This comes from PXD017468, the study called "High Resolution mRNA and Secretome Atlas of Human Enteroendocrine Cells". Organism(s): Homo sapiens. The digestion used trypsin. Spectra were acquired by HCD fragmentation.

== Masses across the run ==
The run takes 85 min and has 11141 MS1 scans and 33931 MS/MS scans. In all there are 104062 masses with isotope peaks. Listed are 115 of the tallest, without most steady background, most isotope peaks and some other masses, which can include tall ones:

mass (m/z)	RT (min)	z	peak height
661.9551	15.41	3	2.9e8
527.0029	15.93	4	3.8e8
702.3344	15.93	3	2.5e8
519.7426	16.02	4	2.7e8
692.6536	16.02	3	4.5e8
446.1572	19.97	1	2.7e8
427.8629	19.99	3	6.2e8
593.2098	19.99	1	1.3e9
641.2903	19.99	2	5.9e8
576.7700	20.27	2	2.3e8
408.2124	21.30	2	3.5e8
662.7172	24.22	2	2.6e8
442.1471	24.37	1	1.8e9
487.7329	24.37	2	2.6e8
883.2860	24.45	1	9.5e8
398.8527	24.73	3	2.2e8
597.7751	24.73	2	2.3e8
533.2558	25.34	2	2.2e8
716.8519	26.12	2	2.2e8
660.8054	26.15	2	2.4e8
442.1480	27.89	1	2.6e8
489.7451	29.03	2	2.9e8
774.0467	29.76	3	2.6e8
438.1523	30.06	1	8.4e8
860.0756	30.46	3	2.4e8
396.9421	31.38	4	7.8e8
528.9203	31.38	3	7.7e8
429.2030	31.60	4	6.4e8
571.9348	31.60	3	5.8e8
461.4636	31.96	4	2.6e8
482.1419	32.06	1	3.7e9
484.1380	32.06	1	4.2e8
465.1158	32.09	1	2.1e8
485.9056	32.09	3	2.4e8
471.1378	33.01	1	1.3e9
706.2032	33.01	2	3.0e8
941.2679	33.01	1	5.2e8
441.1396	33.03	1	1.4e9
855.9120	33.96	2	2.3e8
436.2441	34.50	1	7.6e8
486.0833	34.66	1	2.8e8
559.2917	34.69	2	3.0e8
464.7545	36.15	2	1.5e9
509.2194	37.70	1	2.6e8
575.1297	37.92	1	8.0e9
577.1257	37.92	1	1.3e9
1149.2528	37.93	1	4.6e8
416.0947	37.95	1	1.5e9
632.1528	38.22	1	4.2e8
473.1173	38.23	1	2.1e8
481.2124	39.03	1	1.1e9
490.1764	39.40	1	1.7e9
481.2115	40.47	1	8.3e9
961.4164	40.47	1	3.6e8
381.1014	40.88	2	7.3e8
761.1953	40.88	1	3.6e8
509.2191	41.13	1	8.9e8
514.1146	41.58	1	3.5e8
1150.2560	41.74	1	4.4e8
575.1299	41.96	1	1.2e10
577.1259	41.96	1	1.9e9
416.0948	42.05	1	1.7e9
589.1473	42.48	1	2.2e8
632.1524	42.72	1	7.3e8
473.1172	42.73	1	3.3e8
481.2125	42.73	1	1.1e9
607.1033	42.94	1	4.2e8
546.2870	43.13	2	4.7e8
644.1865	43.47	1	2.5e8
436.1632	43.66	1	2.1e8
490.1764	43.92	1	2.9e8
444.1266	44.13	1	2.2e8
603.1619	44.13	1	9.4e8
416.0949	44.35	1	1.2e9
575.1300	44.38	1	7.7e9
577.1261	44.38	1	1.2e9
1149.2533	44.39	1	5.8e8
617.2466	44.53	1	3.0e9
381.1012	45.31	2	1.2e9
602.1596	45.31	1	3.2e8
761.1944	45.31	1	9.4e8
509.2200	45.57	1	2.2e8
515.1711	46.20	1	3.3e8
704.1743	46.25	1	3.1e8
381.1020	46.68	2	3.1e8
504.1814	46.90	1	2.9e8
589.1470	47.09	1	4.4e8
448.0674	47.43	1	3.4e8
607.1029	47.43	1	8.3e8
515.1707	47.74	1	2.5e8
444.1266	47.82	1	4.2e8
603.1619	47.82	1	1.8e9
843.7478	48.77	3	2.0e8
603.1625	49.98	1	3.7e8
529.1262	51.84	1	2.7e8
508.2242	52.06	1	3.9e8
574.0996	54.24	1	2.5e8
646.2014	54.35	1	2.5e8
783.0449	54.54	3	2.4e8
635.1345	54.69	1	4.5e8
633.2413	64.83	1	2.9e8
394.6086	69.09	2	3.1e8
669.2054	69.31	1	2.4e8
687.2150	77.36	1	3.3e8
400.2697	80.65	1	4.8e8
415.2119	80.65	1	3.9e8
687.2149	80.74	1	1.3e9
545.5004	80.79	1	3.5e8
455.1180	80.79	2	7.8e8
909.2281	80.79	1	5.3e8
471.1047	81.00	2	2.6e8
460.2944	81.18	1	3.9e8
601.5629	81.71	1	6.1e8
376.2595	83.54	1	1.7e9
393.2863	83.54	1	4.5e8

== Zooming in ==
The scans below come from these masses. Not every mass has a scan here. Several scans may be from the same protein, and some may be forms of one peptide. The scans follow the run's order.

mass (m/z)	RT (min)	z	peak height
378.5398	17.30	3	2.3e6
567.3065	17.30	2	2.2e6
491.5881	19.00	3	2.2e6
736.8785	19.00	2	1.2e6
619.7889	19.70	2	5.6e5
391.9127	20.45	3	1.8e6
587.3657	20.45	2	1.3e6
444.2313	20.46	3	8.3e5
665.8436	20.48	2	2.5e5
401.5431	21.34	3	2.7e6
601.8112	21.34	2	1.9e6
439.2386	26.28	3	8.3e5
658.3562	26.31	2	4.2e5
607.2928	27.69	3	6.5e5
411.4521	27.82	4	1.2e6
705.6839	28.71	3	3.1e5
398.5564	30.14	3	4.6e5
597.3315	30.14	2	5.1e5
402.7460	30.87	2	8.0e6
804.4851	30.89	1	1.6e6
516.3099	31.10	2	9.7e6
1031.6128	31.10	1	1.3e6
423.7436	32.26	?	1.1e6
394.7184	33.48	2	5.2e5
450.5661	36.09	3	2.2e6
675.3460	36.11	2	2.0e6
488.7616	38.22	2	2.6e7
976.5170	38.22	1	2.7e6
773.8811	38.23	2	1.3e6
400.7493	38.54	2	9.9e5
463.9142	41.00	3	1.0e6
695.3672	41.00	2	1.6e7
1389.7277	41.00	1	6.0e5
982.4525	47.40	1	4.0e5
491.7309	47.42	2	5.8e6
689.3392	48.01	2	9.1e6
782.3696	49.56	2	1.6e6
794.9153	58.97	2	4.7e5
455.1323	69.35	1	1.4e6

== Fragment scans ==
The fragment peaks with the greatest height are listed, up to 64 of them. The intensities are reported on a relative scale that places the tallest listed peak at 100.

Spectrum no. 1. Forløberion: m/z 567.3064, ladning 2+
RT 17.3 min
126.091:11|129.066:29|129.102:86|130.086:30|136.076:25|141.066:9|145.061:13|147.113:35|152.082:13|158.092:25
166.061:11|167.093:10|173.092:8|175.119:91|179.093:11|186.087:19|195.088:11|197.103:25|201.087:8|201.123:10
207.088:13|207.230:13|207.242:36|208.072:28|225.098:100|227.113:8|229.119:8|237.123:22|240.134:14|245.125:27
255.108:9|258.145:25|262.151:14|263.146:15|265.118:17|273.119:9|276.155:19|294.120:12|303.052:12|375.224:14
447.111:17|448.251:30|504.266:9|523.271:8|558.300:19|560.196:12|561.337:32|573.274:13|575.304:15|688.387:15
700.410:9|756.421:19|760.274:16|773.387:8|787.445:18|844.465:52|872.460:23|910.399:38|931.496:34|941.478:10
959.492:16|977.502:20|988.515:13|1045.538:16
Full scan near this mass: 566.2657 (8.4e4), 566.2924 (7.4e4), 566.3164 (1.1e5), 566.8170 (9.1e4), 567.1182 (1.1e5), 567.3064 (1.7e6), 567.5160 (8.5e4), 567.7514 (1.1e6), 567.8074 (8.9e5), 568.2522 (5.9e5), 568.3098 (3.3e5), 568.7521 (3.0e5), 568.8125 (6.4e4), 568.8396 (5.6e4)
Annotated peaks:
175.119,y1 +R
262.151,y2 +S
448.251,y4 +SV
561.337,y5 +I
129.066,b2 +AG
186.087,b3 +G
273.119,b4 +S
573.274,b7 +GSR
773.387,b9 +IS
872.460,b10 +V
959.492,b11 +S
245.125,y2-NH3
700.410,y6-NH3
787.445,y7-NH3
844.465,y8-NH3
931.496,y9-NH3
988.515,y10-NH3
1045.538,y11-NH3
523.271,y11-NH3^2+
255.108,b4-H2O
941.478,b11-H2O
158.092,a3
558.300,p-H2O^2+
Call: AGGSGSRISVSR (0.99)

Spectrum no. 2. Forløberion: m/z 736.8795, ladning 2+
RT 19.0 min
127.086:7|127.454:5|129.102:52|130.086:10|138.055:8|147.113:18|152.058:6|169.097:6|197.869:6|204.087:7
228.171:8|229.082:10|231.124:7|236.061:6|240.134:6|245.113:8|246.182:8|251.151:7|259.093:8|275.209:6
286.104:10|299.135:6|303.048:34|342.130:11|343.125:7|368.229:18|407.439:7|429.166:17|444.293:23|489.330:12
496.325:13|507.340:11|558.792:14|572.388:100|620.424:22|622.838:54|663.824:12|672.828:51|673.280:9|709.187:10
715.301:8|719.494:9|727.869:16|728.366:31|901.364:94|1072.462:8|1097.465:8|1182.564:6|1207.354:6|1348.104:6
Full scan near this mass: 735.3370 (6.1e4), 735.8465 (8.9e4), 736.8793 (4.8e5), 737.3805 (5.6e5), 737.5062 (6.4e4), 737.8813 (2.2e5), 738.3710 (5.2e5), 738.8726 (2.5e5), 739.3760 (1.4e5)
Annotated peaks:
147.113,y1 +K
246.182,y2 +V
572.388,y5 +GRI
622.838,y12^2+
229.082,b2 +[Acetyl]-AD
286.104,b3 +G
343.125,b4 +G
715.301,b7 +SER
901.364,b9 +AD
663.824,b13^2+
129.102,y1-H2O
130.086,y1-NH3
228.171,y2-H2O
1097.465,b11-NH3
727.869,p-H2O^2+
728.366,p-NH3^2+
Call: [Acetyl]-ADGGSERADGRIVK (0.99)

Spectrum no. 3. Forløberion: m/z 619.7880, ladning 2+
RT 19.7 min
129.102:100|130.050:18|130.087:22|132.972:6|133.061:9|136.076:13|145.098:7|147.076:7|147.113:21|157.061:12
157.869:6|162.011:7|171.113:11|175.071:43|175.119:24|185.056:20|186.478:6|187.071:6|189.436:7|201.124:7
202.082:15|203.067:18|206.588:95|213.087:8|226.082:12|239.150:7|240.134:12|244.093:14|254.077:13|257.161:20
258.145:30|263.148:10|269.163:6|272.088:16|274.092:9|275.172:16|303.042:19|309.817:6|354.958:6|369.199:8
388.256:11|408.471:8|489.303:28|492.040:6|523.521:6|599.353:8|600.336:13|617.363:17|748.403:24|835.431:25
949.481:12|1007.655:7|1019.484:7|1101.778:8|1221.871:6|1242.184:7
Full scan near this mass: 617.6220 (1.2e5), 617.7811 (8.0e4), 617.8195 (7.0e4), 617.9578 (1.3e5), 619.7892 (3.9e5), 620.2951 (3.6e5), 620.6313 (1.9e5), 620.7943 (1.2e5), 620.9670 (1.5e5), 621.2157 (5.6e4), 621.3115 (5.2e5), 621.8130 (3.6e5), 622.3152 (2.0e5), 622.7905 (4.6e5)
Annotated peaks:
147.113,y1 +K
275.172,y2 +Q
388.256,y3 +I
489.303,y4 +T
617.363,y5 +Q
748.403,y6 +M
835.431,y7 +S
949.481,y8 +N
203.067,b2 +DS
129.102,y1-H2O
130.087,y1-NH3
257.161,y2-H2O
258.145,y2-NH3
599.353,y5-H2O
600.336,y5-NH3
1019.484,y9-NH3
185.056,b2-H2O
272.088,b3-H2O
175.071,a2
Call: DSSNSMQTIQK (0.99)

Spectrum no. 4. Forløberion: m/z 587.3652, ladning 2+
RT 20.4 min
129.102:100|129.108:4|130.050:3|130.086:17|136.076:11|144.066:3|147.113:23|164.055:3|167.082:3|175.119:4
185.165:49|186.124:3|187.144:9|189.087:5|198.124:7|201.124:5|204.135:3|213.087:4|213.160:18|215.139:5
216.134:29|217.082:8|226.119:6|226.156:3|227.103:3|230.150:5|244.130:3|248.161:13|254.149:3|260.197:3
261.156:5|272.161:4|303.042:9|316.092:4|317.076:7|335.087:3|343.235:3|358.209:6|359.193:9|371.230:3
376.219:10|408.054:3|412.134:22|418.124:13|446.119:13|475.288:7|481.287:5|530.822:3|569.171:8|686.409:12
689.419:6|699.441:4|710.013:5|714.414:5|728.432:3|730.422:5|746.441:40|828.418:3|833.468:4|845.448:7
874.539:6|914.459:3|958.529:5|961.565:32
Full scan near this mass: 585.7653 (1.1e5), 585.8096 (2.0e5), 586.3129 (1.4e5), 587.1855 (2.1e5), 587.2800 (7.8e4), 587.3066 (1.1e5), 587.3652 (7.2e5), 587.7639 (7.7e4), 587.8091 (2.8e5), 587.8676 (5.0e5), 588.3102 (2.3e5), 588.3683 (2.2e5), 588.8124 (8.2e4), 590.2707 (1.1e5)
Annotated peaks:
147.113,y1 +K
248.161,y2 +T
376.219,y3 +Q
475.288,y4 +V
689.419,y6 +TL
746.441,y7 +G
874.539,y8 +K
961.565,y9 +S
481.287,y9^2+
530.822,y10^2+ +V
213.160,b2 +LV
699.441,b7
129.102,y1-H2O
130.086,y1-NH3
230.150,y2-H2O
358.209,y3-H2O
359.193,y3-NH3
728.432,y7-H2O
185.165,a2
186.124,KG internal
187.144,TL-CO internal
198.124,SK-H2O internal
215.139,TL internal
216.134,SK internal
254.149,GTL-H2O internal
272.161,GTL internal
371.230,GTLV internal
Call: LVSKGTLVQTK (0.99)

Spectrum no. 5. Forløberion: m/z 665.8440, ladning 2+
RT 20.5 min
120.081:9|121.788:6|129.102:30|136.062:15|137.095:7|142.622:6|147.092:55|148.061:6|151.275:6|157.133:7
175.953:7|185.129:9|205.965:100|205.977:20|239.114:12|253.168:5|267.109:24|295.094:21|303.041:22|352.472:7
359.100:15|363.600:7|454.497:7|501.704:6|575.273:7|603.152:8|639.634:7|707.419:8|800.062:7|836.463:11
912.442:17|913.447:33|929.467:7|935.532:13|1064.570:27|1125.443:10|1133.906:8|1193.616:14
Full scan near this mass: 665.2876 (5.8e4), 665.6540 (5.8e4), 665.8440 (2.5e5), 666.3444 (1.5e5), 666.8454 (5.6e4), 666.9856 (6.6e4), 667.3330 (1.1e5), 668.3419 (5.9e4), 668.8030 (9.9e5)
Annotated peaks:
707.419,y5
836.463,y6 +E
935.532,y7 +V
1064.570,y8 +E
1193.616,y9 +E
267.109,b2 +HE
129.102,y1-H2O
239.114,a2
Call: HEEVEIYRQK (0.99)

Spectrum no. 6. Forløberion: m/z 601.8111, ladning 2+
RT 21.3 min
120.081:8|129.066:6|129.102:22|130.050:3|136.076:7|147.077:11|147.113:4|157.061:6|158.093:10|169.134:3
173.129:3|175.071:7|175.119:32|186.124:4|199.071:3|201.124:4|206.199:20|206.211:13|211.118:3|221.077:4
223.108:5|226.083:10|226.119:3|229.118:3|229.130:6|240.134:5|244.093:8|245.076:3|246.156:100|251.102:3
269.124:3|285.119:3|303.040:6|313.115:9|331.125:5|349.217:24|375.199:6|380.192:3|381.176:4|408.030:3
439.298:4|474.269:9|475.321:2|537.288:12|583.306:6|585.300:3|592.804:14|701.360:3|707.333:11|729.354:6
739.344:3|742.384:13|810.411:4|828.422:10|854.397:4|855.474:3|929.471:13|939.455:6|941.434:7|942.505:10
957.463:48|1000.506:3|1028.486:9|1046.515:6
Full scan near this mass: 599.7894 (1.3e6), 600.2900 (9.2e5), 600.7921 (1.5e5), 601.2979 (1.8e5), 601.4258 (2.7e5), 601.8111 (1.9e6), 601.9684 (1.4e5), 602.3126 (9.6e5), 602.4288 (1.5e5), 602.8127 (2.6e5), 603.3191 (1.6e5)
Annotated peaks:
175.119,y1 +R
246.156,y2 +A
375.199,y3 +E
474.269,y4 +V
537.288,y9^2+
244.093,b2 +EN
331.125,b3 +S
729.354,b6 +LRE
828.422,b7 +V
957.463,b8 +E
158.093,y1-NH3
229.130,y2-NH3
585.300,y5-H2O
742.384,y6-NH3
855.474,y7-NH3
942.505,y8-NH3
226.083,b2-H2O
313.115,b3-H2O
810.411,b7-H2O
939.455,b8-H2O
701.360,a6
929.471,a8
592.804,p-H2O^2+
173.129,SL-CO internal
201.124,SL internal
229.118,EV internal
Call: ENSLREVEAR (0.99)

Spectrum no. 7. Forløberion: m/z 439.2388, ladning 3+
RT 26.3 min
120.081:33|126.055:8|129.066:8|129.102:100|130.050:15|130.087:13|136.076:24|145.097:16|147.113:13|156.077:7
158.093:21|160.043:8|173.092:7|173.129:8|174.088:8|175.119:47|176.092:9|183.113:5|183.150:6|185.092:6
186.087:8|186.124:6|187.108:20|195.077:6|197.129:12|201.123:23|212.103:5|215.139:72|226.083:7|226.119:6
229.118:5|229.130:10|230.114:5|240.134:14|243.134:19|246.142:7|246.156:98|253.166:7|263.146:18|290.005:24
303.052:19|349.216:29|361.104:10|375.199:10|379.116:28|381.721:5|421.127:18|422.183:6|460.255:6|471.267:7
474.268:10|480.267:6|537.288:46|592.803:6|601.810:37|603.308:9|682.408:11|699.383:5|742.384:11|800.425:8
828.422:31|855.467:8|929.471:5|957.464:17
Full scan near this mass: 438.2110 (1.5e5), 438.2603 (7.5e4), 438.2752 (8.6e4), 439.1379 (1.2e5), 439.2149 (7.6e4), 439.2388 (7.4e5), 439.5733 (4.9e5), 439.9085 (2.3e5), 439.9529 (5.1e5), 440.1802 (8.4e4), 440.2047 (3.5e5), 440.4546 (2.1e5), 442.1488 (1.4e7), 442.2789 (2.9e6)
Relative to scan 6, the neutral mass is about 113.09 Da heavier. Shared peaks include that scan's y1, y2, y3, y4 and y9^2+.
Annotated peaks:
175.119,y1 +R
246.156,y2 +A
375.199,y3 +E
474.268,y4 +V
603.308,y5 +E
480.267,y8^2+ +SLR
537.288,y9^2+ +N
601.810,y10^2+ +E
243.134,b2 +LE
158.093,y1-NH3
229.130,y2-NH3
742.384,y6-NH3
855.467,y7-NH3
471.267,y8-H2O^2+
592.803,y10-H2O^2+
215.139,a2
Call: LENSLREVEAR (0.99)

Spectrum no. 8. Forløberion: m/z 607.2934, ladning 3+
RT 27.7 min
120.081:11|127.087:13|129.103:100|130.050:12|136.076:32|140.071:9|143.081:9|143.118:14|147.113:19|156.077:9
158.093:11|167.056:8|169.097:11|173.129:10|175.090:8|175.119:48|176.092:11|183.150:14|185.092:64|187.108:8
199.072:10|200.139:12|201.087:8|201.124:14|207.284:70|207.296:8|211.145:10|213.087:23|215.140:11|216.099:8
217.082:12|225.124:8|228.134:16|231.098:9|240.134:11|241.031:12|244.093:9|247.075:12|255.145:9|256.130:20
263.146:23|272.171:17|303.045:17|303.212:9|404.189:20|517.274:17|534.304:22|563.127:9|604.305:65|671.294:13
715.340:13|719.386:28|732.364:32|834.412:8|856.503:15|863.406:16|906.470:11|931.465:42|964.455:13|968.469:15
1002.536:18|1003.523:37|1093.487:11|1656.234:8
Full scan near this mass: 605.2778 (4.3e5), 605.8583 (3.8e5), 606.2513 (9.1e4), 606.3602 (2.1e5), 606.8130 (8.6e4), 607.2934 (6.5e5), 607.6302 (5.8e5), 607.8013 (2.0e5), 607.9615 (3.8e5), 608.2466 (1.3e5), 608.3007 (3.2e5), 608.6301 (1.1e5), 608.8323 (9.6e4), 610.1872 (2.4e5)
Annotated peaks:
175.119,y1 +R
404.189,y3 +ND
517.274,y4 +L
604.305,y5 +S
732.364,y6 +Q
863.406,y7 +M
964.455,y8 +T
1093.487,y9 +E
228.134,b3 +GGI
158.093,y1-NH3
715.340,y6-NH3
200.139,a3
Call: GGIQNEKETMQSLNDR (0.99)

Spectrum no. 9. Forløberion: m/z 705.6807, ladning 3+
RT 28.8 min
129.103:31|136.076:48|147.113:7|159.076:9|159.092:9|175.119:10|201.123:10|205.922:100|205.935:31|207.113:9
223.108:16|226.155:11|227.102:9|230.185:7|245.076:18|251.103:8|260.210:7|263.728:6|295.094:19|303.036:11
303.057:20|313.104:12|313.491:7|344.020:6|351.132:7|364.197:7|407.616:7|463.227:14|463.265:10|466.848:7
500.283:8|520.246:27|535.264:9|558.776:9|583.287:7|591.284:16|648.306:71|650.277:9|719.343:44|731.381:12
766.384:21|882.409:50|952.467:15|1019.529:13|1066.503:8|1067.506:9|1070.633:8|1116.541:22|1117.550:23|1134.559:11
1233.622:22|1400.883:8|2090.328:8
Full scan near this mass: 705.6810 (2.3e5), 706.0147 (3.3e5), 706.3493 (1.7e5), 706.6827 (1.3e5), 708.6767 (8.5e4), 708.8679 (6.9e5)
Annotated peaks:
175.119,y1 +R
463.227,y5
520.246,y6 +G
591.284,y7 +A
648.306,y8 +G
719.343,y9 +A
882.409,y10 +Y
251.103,b2 +SY
535.264,b5 +GAR
731.381,b7 +PV
1134.559,b12
1233.622,b13 +V
1116.541,b12-H2O
558.776,b12-H2O^2+
223.108,a2
159.076,SA internal
136.076,imm. Y
1117.550,b12-H2O isotope
Call: SYGARPVSSAASVYAGAGGSGSR (0.99)

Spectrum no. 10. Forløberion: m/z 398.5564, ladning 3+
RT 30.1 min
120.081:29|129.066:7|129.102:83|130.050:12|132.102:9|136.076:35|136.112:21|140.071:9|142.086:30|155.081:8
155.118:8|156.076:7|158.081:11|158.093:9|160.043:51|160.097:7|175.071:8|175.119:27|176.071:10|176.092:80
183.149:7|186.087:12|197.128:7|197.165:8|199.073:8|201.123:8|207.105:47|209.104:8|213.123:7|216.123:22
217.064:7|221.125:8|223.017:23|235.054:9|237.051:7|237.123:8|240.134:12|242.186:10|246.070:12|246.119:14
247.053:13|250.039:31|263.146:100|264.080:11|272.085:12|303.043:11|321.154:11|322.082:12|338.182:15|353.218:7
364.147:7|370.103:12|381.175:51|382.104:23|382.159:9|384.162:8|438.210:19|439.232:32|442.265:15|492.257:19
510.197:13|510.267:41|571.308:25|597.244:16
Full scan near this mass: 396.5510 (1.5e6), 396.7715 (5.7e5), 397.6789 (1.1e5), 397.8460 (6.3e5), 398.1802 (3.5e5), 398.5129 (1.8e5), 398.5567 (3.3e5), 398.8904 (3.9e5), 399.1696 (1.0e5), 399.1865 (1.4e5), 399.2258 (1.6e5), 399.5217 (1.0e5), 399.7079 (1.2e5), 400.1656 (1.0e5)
Annotated peaks:
175.119,y1 +R
338.182,y2 +Y
439.232,y3 +T
510.267,y4 +A
242.186,b2 +KL
442.265,b4 +EA
571.308,b5 +E
158.093,y1-NH3
321.154,y2-NH3
492.257,y4-H2O
353.218,b3-H2O
213.123,b4-NH3^2+
136.076,imm. Y
Call: KLEAEIATYR (0.99)

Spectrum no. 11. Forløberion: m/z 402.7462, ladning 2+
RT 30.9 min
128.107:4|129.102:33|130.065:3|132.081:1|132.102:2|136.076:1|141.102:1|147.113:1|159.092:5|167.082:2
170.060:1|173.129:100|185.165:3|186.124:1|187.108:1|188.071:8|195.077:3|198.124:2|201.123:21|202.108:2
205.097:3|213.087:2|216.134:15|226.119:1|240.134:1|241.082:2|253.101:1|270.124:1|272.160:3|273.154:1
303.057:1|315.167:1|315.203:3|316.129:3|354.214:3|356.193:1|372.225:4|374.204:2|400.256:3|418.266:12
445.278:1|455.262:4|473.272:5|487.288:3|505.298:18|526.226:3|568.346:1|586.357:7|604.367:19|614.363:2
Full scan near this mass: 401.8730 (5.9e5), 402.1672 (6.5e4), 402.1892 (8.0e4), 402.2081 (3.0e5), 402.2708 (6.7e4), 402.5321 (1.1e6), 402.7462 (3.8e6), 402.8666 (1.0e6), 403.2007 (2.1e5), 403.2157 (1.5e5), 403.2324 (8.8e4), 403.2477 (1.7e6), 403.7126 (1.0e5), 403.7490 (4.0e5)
Annotated peaks:
132.102,y1 +L
418.266,y4 +KGT
505.298,y5 +S
604.367,y6 +V
201.123,b2 +SL
272.160,y3-H2O
400.256,y4-H2O
487.288,y5-H2O
586.357,y6-H2O
173.129,a2
186.124,KG internal
187.108,VS internal
198.124,SK-H2O internal
216.134,SK internal
273.154,SKG internal
315.203,VSK internal
372.225,VSKG internal
374.204,SKGT internal
Call: SLVSKGTL (0.95)

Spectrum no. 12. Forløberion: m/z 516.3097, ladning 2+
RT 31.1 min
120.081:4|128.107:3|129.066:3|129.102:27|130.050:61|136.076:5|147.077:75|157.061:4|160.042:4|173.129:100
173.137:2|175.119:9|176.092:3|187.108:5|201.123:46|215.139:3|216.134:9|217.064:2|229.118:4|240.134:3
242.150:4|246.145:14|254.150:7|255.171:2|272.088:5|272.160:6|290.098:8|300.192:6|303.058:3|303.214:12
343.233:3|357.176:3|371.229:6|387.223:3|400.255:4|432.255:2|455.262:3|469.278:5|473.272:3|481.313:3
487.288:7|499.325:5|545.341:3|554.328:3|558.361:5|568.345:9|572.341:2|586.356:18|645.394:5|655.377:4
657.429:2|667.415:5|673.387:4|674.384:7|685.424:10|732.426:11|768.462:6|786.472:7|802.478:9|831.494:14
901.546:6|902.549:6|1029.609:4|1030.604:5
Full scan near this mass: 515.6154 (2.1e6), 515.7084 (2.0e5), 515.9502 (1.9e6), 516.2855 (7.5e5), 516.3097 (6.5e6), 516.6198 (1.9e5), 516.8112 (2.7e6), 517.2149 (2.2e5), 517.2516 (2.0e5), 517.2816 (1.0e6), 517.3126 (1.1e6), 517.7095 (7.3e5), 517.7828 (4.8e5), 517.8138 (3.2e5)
Against scan 11, the neutral mass is about 227.13 Da heavier. The peaks in common include scan 11's b2. Moved by the same mass: scan 11's y4 to 645.394 (y6 here), y5 to 732.426 (y7 here), y6 to 831.494 (y8 here).
Annotated peaks:
147.077,y1 +Q
246.145,y2 +V
645.394,y6
732.426,y7 +S
831.494,y8 +V
201.123,b2 +SL
300.192,b3 +V
387.223,b4 +S
572.341,b6 +KG
673.387,b7 +T
786.472,b8 +L
129.066,y1-H2O
130.050,y1-NH3
229.118,y2-NH3
554.328,b6-H2O
655.377,b7-H2O
768.462,b8-H2O
173.129,a2
187.108,VS internal
215.139,TL internal
216.134,SK internal
254.150,GTL-H2O internal
272.160,GTL internal
371.229,GTLV internal
400.255,KGTL internal
Call: SLVSKGTLVQ (0.99)

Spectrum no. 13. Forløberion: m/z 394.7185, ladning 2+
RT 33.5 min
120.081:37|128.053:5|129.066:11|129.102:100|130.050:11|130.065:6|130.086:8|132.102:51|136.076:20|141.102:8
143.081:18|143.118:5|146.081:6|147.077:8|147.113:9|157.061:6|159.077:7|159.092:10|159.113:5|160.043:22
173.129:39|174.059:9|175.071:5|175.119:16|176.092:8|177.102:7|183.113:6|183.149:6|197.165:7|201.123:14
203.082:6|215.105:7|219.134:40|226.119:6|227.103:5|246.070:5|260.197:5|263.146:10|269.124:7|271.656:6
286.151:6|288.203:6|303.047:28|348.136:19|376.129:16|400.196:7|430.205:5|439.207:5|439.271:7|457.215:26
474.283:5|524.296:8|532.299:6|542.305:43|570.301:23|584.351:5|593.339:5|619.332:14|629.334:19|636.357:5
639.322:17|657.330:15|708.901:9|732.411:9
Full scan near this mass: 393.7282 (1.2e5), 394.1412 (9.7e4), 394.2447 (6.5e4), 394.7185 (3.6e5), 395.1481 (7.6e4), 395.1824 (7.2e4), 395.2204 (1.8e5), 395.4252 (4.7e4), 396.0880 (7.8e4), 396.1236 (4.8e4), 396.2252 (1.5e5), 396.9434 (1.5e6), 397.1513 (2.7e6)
Annotated peaks:
132.102,y1 +L
219.134,y2 +S
286.151,b2 +ER
400.196,b3 +N
457.215,b4 +G
570.301,b5 +L
657.330,b6 +S
201.123,y2-H2O
269.124,b2-NH3
439.207,b4-H2O
639.322,b6-H2O
542.305,a5
629.334,a6
Call: ERNGLSL (0.95)

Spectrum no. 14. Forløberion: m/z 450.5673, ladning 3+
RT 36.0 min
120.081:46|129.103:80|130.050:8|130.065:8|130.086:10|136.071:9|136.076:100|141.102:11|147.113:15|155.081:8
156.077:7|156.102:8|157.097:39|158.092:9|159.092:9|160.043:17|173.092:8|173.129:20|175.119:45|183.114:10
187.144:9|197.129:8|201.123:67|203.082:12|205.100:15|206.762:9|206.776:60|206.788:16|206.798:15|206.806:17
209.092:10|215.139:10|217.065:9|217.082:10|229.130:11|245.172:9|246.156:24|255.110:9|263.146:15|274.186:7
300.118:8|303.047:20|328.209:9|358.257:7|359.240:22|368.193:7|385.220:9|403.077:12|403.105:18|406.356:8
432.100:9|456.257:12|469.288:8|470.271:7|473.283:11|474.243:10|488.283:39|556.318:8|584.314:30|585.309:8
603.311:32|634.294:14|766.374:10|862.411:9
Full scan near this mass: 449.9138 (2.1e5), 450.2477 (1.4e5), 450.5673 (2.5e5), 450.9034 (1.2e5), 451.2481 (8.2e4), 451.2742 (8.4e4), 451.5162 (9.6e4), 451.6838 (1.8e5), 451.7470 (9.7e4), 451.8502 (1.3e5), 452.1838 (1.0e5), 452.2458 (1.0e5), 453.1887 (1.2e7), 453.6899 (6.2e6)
Annotated peaks:
175.119,y1 +R
246.156,y2 +A
359.240,y3 +L
488.283,y4 +E
603.311,y5 +D
766.374,y6 +Y
385.220,b3 +DIR
456.257,b4 +A
584.314,b5 +Q
862.411,b7 +YD
158.092,y1-NH3
229.130,y2-NH3
470.271,y4-H2O
368.193,b3-NH3
201.123,a2
556.318,a5
469.288,IRAQ internal
136.076,imm. Y
Call: DIRAQYDELAR (0.99)

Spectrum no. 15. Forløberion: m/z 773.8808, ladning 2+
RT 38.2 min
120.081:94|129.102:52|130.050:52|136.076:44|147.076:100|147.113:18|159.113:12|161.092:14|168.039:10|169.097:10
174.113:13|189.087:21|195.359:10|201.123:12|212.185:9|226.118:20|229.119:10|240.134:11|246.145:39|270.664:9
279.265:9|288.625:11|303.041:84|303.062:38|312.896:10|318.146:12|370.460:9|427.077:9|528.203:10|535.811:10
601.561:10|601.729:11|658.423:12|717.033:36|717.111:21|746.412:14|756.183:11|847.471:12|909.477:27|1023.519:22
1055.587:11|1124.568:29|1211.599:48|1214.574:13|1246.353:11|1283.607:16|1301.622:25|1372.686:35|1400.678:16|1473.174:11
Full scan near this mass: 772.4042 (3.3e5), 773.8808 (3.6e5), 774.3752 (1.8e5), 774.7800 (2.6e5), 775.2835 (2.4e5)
Annotated peaks:
147.076,y1 +Q
246.145,y2 +V
746.412,y7
909.477,y8 +Y
1023.519,y9 +N
1124.568,y10 +T
1211.599,y11 +S
189.087,b2 +ST
1214.574,b11
1301.622,b12 +S
1400.678,b13 +V
130.050,y1-NH3
229.119,y2-NH3
318.146,b3-H2O
1283.607,b12-H2O
161.092,a2
1372.686,a13
201.123,SL internal
120.081,imm. F
136.076,imm. Y
Call: STFSTNYRSLGSVQ (0.99)

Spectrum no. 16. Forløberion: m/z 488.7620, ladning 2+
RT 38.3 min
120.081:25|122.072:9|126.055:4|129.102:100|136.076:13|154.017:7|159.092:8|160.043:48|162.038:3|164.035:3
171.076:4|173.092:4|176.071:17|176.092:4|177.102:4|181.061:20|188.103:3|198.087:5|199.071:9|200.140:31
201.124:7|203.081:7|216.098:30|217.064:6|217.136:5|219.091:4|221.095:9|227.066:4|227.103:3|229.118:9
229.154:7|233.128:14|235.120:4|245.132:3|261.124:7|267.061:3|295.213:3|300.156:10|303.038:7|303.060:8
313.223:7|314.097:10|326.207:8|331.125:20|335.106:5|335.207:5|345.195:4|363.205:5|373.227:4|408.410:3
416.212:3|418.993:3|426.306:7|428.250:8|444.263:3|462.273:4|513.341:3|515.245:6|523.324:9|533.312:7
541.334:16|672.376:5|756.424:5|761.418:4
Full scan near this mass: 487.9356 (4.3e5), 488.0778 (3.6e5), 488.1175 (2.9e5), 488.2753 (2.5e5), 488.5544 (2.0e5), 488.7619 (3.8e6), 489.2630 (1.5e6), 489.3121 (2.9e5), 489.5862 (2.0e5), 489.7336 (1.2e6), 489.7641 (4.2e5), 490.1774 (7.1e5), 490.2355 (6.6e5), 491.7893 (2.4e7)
Annotated peaks:
221.095,y2 +MA
462.273,y4 +KI
533.312,y5 +A
761.418,y7 +DL
216.098,b2 +SQ
331.125,b3 +D
515.245,b5 +LA
756.424,b7 +KI
444.263,y4-H2O
198.087,b2-H2O
199.071,b2-NH3
314.097,b3-NH3
188.103,a2
Call: SQDLAKIMA (0.98)

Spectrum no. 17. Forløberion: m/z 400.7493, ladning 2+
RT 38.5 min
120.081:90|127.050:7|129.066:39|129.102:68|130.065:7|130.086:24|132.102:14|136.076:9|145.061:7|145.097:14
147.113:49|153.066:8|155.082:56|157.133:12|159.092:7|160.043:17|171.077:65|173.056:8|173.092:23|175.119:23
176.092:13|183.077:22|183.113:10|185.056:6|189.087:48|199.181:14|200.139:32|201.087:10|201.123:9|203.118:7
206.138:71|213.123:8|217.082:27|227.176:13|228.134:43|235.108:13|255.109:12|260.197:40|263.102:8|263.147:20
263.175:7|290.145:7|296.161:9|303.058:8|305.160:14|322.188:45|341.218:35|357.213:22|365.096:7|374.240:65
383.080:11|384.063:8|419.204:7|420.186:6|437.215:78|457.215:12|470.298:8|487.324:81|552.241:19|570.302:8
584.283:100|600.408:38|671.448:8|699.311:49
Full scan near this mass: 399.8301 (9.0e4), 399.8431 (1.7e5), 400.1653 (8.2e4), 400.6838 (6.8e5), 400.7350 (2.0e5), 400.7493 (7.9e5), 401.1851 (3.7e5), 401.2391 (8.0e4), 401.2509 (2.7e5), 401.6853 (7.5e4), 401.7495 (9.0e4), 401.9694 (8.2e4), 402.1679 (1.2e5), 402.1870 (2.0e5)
Annotated peaks:
147.113,y1 +K
260.197,y2 +I
374.240,y3 +N
487.324,y4 +L
600.408,y5 +L
671.448,y6 +A
201.087,b2 +EA
129.102,y1-H2O
130.086,y1-NH3
357.213,y3-NH3
470.298,y4-NH3
183.077,b2-H2O
296.161,b3-H2O
173.092,a2
341.218,LLN internal
Call: EALLNIK (0.99)

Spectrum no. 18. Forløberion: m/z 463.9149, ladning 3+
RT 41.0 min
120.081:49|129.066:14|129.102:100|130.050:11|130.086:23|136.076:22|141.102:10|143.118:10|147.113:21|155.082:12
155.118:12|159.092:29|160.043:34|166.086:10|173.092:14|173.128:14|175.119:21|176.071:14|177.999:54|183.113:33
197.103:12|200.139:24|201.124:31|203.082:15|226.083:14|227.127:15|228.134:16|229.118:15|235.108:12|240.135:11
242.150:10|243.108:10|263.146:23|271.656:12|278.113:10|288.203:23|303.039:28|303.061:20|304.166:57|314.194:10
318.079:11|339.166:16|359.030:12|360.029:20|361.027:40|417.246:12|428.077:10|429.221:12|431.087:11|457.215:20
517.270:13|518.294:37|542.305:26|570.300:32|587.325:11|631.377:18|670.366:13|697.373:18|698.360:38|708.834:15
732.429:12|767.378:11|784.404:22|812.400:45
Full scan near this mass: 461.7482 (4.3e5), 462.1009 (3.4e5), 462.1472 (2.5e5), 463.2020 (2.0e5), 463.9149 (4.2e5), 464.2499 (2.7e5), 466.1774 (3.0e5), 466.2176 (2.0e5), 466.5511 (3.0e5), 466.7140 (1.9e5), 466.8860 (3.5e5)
Annotated peaks:
175.119,y1 +R
288.203,y2 +L
417.246,y3 +E
518.294,y4 +T
631.377,y5 +L
732.429,y6 +T
229.118,b2 +EV
339.166,b4-H2O
201.124,a2
Call: EVGAAETTLTELR (0.90)

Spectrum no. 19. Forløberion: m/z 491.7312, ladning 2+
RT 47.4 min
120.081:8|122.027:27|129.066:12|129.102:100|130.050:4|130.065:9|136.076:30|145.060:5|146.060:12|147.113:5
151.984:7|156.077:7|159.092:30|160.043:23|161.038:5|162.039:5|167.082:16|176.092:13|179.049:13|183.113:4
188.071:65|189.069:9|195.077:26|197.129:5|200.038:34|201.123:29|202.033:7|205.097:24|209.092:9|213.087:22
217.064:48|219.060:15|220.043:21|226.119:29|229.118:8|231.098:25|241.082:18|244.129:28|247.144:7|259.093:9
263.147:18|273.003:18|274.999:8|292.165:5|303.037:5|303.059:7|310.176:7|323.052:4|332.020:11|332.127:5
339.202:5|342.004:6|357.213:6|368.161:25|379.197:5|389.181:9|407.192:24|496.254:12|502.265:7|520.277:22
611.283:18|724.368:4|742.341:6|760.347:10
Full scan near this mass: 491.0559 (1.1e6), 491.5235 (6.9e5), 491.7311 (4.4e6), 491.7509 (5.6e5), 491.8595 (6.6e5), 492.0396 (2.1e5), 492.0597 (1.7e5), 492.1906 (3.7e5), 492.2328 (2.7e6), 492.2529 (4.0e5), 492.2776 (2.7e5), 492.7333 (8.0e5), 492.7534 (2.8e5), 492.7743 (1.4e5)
Annotated peaks:
205.097,y1 +W
368.161,y2 +Y
496.254,y3 +K
611.283,y4 +D
724.368,y5 +L
259.093,b2 +EE
241.082,b2-H2O
760.347,b6-H2O
231.098,a2
357.213,LDK internal
407.192,DKY internal
520.277,LDKY internal
136.076,imm. Y
159.092,imm. W
Call: EELDKYW (0.85)

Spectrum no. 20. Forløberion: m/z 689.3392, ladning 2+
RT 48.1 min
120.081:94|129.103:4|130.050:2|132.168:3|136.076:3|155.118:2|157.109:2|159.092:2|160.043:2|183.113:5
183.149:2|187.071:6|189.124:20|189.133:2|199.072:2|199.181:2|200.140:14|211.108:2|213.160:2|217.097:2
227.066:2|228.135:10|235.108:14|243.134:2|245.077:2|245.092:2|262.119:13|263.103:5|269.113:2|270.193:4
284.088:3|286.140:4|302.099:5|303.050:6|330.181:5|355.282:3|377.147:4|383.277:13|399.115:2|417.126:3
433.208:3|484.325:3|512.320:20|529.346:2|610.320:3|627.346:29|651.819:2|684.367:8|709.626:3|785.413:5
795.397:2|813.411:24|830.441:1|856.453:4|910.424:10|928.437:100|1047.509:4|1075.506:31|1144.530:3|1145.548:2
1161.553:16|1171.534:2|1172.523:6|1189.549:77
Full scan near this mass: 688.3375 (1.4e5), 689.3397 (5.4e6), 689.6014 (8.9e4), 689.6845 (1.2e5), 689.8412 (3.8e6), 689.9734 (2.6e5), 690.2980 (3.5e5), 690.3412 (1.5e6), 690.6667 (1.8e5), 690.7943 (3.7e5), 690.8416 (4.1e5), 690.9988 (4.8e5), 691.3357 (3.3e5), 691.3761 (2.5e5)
Annotated peaks:
189.124,y2 +LG
270.193,b2 +RL
383.277,b3 +L
512.320,b4 +E
627.346,b5 +D
684.367,b6 +G
813.411,b7 +E
928.437,b8 +D
1075.506,b9 +F
1189.549,b10 +N
651.819,b11^2+ +L
286.140,y3-NH3
433.208,y4-NH3
610.320,b5-NH3
795.397,b7-H2O
910.424,b8-H2O
1171.534,b10-H2O
1172.523,b10-NH3
355.282,a3
484.325,a4
785.413,a7
1047.509,a9
1161.553,a10
187.071,GE internal
200.140,NL-CO internal
227.066,ED-H2O internal
228.135,NL internal
235.108,DF-CO internal
243.134,LE internal
245.077,ED internal
262.119,FN internal
263.103,DF internal
284.088,EDG-H2O internal
302.099,EDG internal
377.147,DFN internal
417.126,DGED internal
120.081,imm. F
Call: RLLEDGEDFNLG (0.99)

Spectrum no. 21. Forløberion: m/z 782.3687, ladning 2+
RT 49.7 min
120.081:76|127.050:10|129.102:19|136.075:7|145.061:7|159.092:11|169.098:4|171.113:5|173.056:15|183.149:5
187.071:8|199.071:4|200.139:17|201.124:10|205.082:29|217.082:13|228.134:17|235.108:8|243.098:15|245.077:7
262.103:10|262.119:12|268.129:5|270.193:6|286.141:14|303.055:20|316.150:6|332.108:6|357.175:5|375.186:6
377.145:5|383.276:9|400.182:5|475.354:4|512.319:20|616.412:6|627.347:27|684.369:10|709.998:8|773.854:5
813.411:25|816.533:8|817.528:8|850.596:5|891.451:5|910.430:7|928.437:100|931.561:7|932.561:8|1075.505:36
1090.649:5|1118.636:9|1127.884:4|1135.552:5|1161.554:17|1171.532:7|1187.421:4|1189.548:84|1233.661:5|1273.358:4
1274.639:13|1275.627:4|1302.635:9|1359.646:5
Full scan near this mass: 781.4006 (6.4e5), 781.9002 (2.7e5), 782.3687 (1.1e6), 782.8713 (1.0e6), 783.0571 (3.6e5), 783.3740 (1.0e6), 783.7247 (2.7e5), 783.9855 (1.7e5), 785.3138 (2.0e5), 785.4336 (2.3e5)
Relative to scan 20, this peptide measures about 186.06 Da heavier. Shared peaks include scan 20's b3, b4, b5, b6, b7, b8, b9 and b10. Shifted by that mass: scan 20's y2 to 375.186 (y4 here).
Annotated peaks:
205.082,y2 +DA
262.103,y3 +G
375.186,y4 +L
270.193,b2 +RL
383.276,b3 +L
512.319,b4 +E
627.347,b5 +D
684.369,b6 +G
813.411,b7 +E
928.437,b8 +D
1075.505,b9 +F
1189.548,b10 +N
1302.635,b11 +L
1359.646,b12 +G
187.071,y2-H2O
357.175,y4-H2O
910.430,b8-H2O
1171.532,b10-H2O
1161.554,a10
1274.639,a11
773.854,p-NH3^2+
145.061,DG-CO internal
171.113,LG internal
173.056,DG internal
200.139,NL-CO internal
217.082,ED-CO internal
228.134,NL internal
245.077,ED internal
262.119,FN internal
286.141,LGD internal
377.145,DFN internal
400.182,NLGD internal
120.081,imm. F
Call: RLLEDGEDFNLGDA (0.99)

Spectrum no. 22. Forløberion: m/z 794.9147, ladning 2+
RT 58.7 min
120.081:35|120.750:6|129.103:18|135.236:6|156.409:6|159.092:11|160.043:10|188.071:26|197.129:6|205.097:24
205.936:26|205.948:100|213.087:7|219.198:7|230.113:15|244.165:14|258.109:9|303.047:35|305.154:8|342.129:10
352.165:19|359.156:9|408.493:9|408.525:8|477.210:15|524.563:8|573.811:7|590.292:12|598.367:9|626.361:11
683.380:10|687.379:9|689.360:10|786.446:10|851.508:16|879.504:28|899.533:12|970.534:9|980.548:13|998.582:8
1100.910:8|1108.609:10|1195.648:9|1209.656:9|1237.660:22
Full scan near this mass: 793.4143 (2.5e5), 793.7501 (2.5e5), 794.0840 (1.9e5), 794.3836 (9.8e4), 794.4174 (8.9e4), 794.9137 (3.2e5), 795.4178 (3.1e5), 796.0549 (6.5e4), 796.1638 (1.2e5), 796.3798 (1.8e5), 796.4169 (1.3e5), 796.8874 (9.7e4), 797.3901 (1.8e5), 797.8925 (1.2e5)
Annotated peaks:
205.097,y1 +W
352.165,y2 +F
626.361,b5
683.380,b6 +G
879.504,b8 +PV
980.548,b9 +T
1108.609,b10 +Q
1237.660,b11 +E
598.367,a5
851.508,a8
1209.656,a11
359.156,TQE internal
120.081,imm. F
159.092,imm. W
Call: VREQLGPVTQEFW (0.99)

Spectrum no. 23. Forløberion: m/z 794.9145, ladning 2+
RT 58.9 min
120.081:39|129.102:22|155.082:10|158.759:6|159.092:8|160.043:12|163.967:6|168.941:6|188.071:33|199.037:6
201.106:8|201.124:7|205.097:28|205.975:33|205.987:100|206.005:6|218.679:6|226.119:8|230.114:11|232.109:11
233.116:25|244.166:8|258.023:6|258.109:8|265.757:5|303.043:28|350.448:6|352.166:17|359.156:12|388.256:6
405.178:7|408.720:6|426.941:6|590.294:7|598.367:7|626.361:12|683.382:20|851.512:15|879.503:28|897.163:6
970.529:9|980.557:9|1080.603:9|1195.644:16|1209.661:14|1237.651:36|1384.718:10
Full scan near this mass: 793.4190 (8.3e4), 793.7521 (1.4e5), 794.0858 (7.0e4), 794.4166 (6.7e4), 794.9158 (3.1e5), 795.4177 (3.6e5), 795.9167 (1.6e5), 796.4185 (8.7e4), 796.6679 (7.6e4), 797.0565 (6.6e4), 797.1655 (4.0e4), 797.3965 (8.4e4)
The same precursor as scan 22 and at about the same time. Recurring here: scan 22's b5, b6, b8, b9, b11, y1 and y2.
Annotated peaks:
205.097,y1 +W
352.166,y2 +F
626.361,b5
683.382,b6 +G
879.503,b8 +PV
980.557,b9 +T
1237.651,b11 +QE
1384.718,b12 +F
598.367,a5
851.512,a8
1209.661,a11
359.156,TQE internal
405.178,QEF internal
120.081,imm. F
159.092,imm. W
Call: VREQLGPVTQEFW (0.99)

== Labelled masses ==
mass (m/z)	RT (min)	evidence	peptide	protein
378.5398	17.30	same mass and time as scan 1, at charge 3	AGGSGSRISVSR	KRT18 (or a close relative)
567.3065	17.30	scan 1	AGGSGSRISVSR	KRT18 (or a close relative)
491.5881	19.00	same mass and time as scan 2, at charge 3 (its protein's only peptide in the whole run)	[Acetyl]-ADGGSERADGRIVK	PSMD12 (rests on one peptide)
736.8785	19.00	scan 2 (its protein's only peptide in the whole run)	[Acetyl]-ADGGSERADGRIVK	PSMD12 (rests on one peptide)
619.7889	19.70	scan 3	DSSNSMQTIQK	KRT18 (or a close relative)
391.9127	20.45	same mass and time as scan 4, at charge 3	LVSKGTLVQTK	H1-5 (or a close relative)
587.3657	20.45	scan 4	LVSKGTLVQTK	H1-5 (or a close relative)
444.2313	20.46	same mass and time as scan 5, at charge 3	HEEVEIYRQK	APOA1 of Bos taurus, a contaminant
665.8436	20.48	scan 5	HEEVEIYRQK	APOA1 of Bos taurus, a contaminant
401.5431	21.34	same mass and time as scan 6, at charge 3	ENSLREVEAR	KRT18 (or a close relative)
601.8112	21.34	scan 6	ENSLREVEAR	KRT18 (or a close relative)
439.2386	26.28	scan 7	LENSLREVEAR	KRT18 (or a close relative)
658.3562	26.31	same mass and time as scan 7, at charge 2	LENSLREVEAR	KRT18 (or a close relative)
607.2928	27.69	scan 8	GGIQNEKETMQSLNDR	KRT18 (or a close relative)
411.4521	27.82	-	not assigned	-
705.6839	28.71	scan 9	SYGARPVSSAASVYAGAGGSGSR	KRT18 (or a close relative)
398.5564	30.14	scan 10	KLEAEIATYR	KRT18 (or a close relative)
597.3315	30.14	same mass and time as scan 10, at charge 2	KLEAEIATYR	KRT18 (or a close relative)
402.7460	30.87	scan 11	SLVSKGTL	H1-5 (or a close relative)
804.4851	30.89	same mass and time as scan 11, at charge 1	SLVSKGTL	H1-5 (or a close relative)
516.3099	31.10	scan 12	SLVSKGTLVQ	H1-5 (or a close relative)
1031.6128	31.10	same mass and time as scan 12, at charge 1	SLVSKGTLVQ	H1-5 (or a close relative)
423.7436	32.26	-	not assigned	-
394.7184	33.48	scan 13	ERNGLSL	H1-5
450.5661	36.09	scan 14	DIRAQYDELAR	KRT18 (or a close relative)
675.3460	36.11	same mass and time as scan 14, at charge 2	DIRAQYDELAR	KRT18 (or a close relative)
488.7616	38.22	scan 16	SQDLAKIMA	KRT18 (or a close relative)
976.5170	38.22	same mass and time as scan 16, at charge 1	SQDLAKIMA	KRT18 (or a close relative)
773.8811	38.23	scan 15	STFSTNYRSLGSVQ	KRT18 (or a close relative)
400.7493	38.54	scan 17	EALLNIK	KRT18 (or a close relative)
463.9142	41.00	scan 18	EVGAAETTLTELR	KRT18 (or a close relative)
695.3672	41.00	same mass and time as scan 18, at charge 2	EVGAAETTLTELR	KRT18 (or a close relative)
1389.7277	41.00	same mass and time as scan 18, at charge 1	EVGAAETTLTELR	KRT18 (or a close relative)
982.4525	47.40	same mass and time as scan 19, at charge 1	EELDKYW	KRT18 (or a close relative)
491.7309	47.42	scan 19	EELDKYW	KRT18 (or a close relative)
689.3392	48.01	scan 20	RLLEDGEDFNLG	KRT18 (or a close relative)
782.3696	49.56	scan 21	RLLEDGEDFNLGDA	KRT18 (or a close relative)
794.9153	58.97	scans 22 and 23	VREQLGPVTQEFW	APOA1 of Bos taurus, a contaminant
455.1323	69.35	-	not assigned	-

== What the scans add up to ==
- Scans 1, 3, 6, 7, 8, 9, 10, 14, 15, 16, 17, 18, 19, 20 and 21: 15 peptides of Keratin, type I cytoskeletal 18 (KRT18, P05783). These scans cover residues 7-20, 23-50, 75-90, 242-261, 265-271, 288-300, 320-330, 364-370, 372-395 and 397-407 of its 430 residues.
- Scans 4, 11, 12 and 13: 4 peptides of Histone H1.5 (H1-5, P16401). These scans cover residues 56-62 and 89-100 of its 226 residues. 3 of the peptides could also come from a close relative.
- Scans 5, 22 and 23: 2 peptides of Apolipoprotein A-I (APOA1, P15497, Bos taurus), a common contaminant. These scans cover residues 83-95 and 132-141 of its 265 residues.